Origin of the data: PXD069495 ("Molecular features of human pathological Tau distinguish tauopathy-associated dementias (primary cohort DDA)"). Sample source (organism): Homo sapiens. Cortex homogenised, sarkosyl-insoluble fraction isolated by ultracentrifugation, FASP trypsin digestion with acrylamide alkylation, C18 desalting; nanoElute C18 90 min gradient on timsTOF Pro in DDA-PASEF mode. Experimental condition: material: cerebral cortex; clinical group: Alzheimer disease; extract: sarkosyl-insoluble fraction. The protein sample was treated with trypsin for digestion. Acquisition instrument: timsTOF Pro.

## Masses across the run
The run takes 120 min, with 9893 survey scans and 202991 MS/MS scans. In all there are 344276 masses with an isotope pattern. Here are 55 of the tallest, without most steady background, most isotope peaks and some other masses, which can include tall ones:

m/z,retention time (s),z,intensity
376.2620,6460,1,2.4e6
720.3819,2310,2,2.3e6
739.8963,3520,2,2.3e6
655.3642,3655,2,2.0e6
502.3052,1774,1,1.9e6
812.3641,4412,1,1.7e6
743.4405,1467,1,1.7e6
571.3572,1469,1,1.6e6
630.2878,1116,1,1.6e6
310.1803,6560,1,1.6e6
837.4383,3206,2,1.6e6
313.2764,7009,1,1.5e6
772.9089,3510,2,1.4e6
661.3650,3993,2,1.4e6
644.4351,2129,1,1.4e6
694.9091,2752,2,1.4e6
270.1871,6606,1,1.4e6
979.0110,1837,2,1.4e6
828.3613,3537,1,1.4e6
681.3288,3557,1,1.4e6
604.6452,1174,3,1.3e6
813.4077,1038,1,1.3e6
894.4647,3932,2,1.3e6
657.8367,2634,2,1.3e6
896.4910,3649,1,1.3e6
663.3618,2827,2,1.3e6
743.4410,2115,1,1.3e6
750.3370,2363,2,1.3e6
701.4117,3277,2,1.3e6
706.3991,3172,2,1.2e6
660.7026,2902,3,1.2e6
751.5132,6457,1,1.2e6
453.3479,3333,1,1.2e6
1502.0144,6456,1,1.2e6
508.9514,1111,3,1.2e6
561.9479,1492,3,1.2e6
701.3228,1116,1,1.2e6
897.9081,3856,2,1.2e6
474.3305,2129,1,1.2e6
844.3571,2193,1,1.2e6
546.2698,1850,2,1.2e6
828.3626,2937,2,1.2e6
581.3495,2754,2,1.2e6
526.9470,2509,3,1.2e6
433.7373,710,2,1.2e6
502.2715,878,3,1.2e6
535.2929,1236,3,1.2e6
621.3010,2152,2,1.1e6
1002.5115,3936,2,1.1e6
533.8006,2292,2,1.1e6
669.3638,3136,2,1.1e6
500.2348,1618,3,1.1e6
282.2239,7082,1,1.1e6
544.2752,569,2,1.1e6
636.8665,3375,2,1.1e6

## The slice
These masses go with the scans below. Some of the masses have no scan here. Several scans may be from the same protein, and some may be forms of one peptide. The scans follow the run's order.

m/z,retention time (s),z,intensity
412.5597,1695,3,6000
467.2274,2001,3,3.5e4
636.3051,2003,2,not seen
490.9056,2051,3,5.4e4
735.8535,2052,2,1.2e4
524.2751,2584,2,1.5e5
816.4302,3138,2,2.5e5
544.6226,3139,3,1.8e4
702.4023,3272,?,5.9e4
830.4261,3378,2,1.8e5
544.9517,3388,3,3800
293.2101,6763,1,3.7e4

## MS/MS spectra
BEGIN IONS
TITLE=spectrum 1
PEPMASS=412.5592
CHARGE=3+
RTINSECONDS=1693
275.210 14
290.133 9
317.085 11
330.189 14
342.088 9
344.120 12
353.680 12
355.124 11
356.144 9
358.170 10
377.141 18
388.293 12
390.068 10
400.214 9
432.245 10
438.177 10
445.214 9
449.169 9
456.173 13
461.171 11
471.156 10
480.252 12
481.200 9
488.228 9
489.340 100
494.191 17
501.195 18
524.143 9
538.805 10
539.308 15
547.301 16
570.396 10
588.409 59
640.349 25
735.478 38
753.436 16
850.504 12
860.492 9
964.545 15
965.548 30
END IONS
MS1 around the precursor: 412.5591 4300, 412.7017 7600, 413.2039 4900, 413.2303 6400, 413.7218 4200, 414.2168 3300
Top candidate: AAENDFVTLKK
Conf.: confident
Close rivals: none
Matched peaks:
y2 +KK 275.210
y3 +L 388.293
y4 +T 489.340
y5 +V 588.409
y6 +F 735.478
y7 +D 850.504
y8 +N 964.545
y9^2 +E 547.301
b5 501.195
y5-18 570.396

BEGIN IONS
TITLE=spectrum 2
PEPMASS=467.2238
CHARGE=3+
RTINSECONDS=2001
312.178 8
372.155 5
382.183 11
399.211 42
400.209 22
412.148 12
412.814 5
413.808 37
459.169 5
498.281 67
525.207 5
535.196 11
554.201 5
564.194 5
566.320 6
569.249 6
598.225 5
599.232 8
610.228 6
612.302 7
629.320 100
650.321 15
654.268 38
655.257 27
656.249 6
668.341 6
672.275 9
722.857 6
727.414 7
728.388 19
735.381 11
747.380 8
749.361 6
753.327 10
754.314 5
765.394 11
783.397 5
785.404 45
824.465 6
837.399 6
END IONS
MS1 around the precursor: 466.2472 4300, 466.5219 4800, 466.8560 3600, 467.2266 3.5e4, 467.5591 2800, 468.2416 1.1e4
Top candidate: QENGWGVMVSHR
Conf.: confident
Close rivals: none
Matched peaks:
y2 +HR 312.178
y3 +S 399.211
y4 +V 498.281
y5 +M 629.320
y6 +V 728.388
y7 +G 785.404
b3 +QEN 372.155
b6 +GWG 672.275
y3-17 382.183
b4-17 412.148
b5-17 598.225
b6-18 654.268
b7-18 753.327
b7-17 754.314

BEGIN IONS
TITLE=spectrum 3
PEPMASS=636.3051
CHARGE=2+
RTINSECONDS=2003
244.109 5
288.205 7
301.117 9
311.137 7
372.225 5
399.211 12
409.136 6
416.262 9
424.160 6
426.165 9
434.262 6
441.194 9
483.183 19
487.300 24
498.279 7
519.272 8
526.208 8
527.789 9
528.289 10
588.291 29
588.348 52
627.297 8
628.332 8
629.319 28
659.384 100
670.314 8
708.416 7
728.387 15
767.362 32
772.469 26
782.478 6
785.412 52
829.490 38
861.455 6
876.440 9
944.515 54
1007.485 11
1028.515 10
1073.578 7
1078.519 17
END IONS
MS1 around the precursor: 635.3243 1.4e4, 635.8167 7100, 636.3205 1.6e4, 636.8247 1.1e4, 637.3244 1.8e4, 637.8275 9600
Relative to scan 2, this peptide measures about 128.05 Da lighter. The peaks in common include scan 2's y3, y4, y5, y6 and y7.
Top candidate: ENGWGVMVSHR
Conf.: confident
Close rivals: none
Matched peaks:
y3 +SHR 399.211
y4 +V 498.279
y5 +M 629.319
y6 +V 728.387
y7 +G 785.412
y9 +GW 1028.515
b3 +ENG 301.117
b5-18 526.208
precursor-18^2 627.297

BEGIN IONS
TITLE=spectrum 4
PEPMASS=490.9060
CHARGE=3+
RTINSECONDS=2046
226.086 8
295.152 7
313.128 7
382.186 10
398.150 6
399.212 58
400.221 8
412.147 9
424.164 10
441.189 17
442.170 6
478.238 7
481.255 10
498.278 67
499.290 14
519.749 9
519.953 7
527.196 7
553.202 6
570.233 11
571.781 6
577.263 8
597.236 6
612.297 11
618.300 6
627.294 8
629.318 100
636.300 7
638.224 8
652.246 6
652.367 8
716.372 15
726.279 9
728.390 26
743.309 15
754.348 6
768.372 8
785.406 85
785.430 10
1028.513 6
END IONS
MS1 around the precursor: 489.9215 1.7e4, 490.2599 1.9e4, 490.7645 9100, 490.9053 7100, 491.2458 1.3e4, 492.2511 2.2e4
Relative to scan 2, this peptide measures about 71.05 Da heavier. Shared peaks include that scan's y3, y4, y5, y6 and y7. Shifted by that mass: that scan's b6 to 743.309 (b7 here).
Top candidate: AQENGWGVMVSHR
Conf.: confident
Close rivals: none
Matched peaks:
y3 +SHR 399.212
y4 +V 498.278
y5 +M 629.318
y6 +V 728.390
y7 +G 785.406
y9 +GW 1028.513
y10^2 +N 571.781
y11^2 +E 636.300
b7 743.309
y2-17 295.152
y3-17 382.186
y4-17 481.255
y5-17 612.297
y7-17 768.372
y11-18^2 627.294
b7-17 726.279

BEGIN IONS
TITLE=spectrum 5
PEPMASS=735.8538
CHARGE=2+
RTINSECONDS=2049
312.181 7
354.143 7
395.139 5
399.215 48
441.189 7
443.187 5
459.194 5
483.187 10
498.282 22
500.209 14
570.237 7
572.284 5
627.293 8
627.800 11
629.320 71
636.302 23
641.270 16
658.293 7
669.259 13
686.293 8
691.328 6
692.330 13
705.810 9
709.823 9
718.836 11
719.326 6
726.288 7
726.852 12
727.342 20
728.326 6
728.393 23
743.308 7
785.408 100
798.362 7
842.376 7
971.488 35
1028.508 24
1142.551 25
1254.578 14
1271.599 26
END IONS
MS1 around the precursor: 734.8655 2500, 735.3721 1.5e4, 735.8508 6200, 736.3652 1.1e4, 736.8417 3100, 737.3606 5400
Same neutral mass as scan 4, at another charge and at about the same time. The peaks in common include that scan's b7, y3, y4, y5, y6, y7, y9 and y11^2.
Top candidate: AQENGWGVMVSHR
Conf.: confident
Close rivals: none
Matched peaks:
y2 +HR 312.181
y3 +S 399.215
y4 +V 498.282
y5 +M 629.320
y6 +V 728.393
y7 +G 785.408
y8 +W 971.488
y9 +G 1028.508
y10 +N 1142.551
y11 +E 1271.599
y11^2 636.302
b4 443.187
b5 +G 500.209
b6 +W 686.293
b7 +G 743.308
b8 +V 842.376
y11-17 1254.578
y11-18^2 627.293
y11-17^2 627.800
y12-18^2 691.328
b5-17 483.187
b6-17 669.259
b7-17 726.288
a6 658.293
precursor-18^2 726.852
precursor-17^2 727.342

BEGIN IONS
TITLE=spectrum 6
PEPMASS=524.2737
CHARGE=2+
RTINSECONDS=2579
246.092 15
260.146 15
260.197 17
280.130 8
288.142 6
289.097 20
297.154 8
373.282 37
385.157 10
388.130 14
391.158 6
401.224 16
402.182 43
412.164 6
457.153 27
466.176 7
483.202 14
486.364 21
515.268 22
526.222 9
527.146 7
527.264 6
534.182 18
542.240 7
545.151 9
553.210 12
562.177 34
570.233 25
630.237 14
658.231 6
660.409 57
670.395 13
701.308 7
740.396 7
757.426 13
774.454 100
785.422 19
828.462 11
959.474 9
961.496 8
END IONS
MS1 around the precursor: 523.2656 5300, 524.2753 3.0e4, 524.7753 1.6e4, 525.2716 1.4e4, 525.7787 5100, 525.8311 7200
Top candidate: [Formyl]-AC[Propionamide]NC[Propionamide]LLLK
Conf.: fairly confident
Close rivals: none
Matched peaks:
y2 +LK 260.197
y3 +L 373.282
y4 +L 486.364
y5 +C[Propionamide] 660.409
y6 +N 774.454
b3 +[Formyl]-AC[Propionamide]N 388.130
b4 +C[Propionamide] 562.177
y6-17 757.426
b4-17 545.151
b5-17 658.231
a2 246.092
a4 534.182
precursor-18^2 515.268
int C[Propionamide]N 289.097
int C[Propionamide]LL 401.224
int NC[Propionamide]L 402.182

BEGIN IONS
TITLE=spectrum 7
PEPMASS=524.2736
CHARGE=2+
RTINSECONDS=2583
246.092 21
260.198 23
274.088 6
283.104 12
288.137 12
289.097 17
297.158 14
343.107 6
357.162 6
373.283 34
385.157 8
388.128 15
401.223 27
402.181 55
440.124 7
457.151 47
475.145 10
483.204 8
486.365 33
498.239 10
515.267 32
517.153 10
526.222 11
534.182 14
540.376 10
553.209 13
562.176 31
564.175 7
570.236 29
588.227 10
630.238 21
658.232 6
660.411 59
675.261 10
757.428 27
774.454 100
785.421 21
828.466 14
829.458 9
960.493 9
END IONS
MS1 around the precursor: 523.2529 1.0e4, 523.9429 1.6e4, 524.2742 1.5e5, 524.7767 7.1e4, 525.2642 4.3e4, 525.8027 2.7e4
Same precursor as scan 6 and at about the same time. Shared peaks include that scan's b3, b4, y2, y3, y4, y5 and y6.
Top candidate: [Formyl]-AC[Propionamide]NC[Propionamide]LLLK
Conf.: fairly confident
Close rivals: none
Matched peaks:
y2 +LK 260.198
y3 +L 373.283
y4 +L 486.365
y5 +C[Propionamide] 660.411
y6 +N 774.454
b2 +[Formyl]-AC[Propionamide] 274.088
b3 +N 388.128
b4 +C[Propionamide] 562.176
b5 +L 675.261
y6-17 757.428
b5-17 658.232
a2 246.092
a4 534.182
precursor-18^2 515.267
int C[Propionamide]L 288.137
int C[Propionamide]N 289.097
int C[Propionamide]LL 401.223
int NC[Propionamide]L 402.181

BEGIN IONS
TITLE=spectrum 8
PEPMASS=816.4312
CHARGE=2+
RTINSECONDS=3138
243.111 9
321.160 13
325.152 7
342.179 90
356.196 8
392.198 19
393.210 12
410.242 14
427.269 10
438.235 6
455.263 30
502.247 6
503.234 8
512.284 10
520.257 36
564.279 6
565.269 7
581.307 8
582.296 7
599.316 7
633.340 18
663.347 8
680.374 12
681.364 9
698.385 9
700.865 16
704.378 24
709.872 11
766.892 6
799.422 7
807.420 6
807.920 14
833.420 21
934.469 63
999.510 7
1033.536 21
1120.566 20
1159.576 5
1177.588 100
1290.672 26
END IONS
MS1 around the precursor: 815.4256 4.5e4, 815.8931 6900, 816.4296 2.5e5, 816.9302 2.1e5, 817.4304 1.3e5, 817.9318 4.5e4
Top candidate: VNQIGSVTEAIQAC[Propionamide]K
Conf.: confident
Close rivals: none
Matched peaks:
y2 +C[Propionamide]K 321.160
y3 +A 392.198
y4 +Q 520.257
y5 +I 633.340
y6 +A 704.378
y7 +E 833.420
y8 +T 934.469
y9 +V 1033.536
y10 +S 1120.566
y11 +G 1177.588
y12 +I 1290.672
y13^2 +Q 709.872
y14^2 +N 766.892
b3 +VNQ 342.179
b4 +I 455.263
b5 +G 512.284
b6 +S 599.316
b7 +V 698.385
b10 +TEA 999.510
y4-18 502.247
y4-17 503.234
y11-18 1159.576
y13-18^2 700.865
b3-17 325.152
b4-17 438.235
b6-18 581.307
b6-17 582.296
b7-18 680.374
b7-17 681.364
a4 427.269
precursor-18^2 807.420
precursor-17^2 807.920
int NQ 243.111
int NQI 356.196

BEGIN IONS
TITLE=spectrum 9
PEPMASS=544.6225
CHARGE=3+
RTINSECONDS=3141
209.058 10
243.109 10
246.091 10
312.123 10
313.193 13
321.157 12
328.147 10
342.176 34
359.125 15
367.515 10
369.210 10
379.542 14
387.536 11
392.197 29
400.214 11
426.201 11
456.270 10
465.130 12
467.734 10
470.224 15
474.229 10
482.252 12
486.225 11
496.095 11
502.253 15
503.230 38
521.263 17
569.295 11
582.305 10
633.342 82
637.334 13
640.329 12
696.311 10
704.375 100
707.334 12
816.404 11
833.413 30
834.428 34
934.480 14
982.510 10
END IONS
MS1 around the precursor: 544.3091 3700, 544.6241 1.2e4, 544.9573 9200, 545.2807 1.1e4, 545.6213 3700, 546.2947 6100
The same neutral mass as scan 8, at another charge and at about the same time. The peaks in common include scan 8's b3, y2, y3, y5, y6, y7 and y8.
Top candidate: VNQIGSVTEAIQAC[Propionamide]K
Conf.: confident
Close rivals: none
Matched peaks:
y2 +C[Propionamide]K 321.157
y3 +A 392.197
y5 +IQ 633.342
y6 +A 704.375
y7 +E 833.413
y8 +T 934.480
y8^2 467.734
b3 +VNQ 342.176
y4-17 503.230
y7-17 816.404
y12-17^2 637.334
int NQ 243.109
int AC[Propionamide] 246.091

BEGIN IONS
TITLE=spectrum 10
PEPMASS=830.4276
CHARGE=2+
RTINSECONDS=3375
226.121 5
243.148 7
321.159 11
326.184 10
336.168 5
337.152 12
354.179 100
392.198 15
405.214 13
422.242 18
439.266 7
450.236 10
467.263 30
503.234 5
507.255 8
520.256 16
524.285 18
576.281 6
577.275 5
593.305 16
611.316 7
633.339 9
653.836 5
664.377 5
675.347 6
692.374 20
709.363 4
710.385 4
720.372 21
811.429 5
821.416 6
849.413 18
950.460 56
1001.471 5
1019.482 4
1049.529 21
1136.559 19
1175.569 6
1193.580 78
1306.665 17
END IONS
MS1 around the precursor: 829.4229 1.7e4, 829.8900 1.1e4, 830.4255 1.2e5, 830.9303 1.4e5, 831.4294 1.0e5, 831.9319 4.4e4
Top candidate: [Formyl]-VNQIGSVTEAIQAC[Propionamide]K
Conf.: doubtful
Close rivals: VNQIGS[Formyl]VTEAIQAC[Propionamide]K - doubtful
Too few site-determining ions to place the modification firmly.
Matched peaks (best match):
y2 +C[Propionamide]K 321.159
y3 +A 392.198
y4 +Q 520.256
y5 +I 633.339
y4-17 503.234
b7-17 709.363
precursor-18^2 821.416

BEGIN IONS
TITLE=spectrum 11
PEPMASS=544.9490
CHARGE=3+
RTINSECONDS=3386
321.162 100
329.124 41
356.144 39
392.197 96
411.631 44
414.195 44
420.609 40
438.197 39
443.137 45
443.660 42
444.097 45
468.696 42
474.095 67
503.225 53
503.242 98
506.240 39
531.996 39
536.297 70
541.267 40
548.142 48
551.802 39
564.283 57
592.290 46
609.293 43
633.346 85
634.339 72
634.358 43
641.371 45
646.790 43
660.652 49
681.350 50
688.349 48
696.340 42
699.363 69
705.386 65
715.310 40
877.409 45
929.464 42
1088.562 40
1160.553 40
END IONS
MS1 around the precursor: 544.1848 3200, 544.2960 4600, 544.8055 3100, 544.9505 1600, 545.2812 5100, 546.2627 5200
Top candidate: VN[Deamidated]QIGSVTEAIQAC[Propionamide]K
Conf.: doubtful
Close rivals: VNQ[Deamidated]IGSVTEAIQAC[Propionamide]K - doubtful
Too few site-determining ions to place the modification firmly.
Matched peaks (best match):
y2 +C[Propionamide]K 321.162
y3 +A 392.197
y5 +IQ 633.346
b7 699.363
b9 +TE 929.464
y4-17 503.225
y11-17 1160.553
b7-18 681.350

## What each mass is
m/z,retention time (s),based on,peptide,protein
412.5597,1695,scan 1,AAENDFVTLKK,"KRT2 (or a close relative), a contaminant"
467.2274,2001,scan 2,QENGWGVMVSHR,ENO2
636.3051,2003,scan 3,ENGWGVMVSHR,ENO2
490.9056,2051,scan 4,AQENGWGVMVSHR,ENO2
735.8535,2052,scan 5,AQENGWGVMVSHR,ENO2
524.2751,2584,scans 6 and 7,[Formyl]-AC[Propionamide]NC[Propionamide]LLLK,ENO2 (or a close relative)
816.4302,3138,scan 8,VNQIGSVTEAIQAC[Propionamide]K,ENO2
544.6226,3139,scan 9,VNQIGSVTEAIQAC[Propionamide]K,ENO2
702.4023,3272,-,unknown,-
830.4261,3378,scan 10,[Formyl]-VNQIGSVTEAIQAC[Propionamide]K (only a guess),"ENO2, if the peptide is right"
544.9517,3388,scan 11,VN[Deamidated]QIGSVTEAIQAC[Propionamide]K (only a guess),"ENO2, if the peptide is right"
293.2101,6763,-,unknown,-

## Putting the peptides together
- Scans 2, 3, 4, 5, 6, 7, 8 and 9: 5 peptides of Gamma-enolase (ENO2, P09104). These scans cover residues 336-358 and 360-372 of its 434 residues. 1 of the peptides could also come from a close relative. Scans 10 and 11 may belong here too.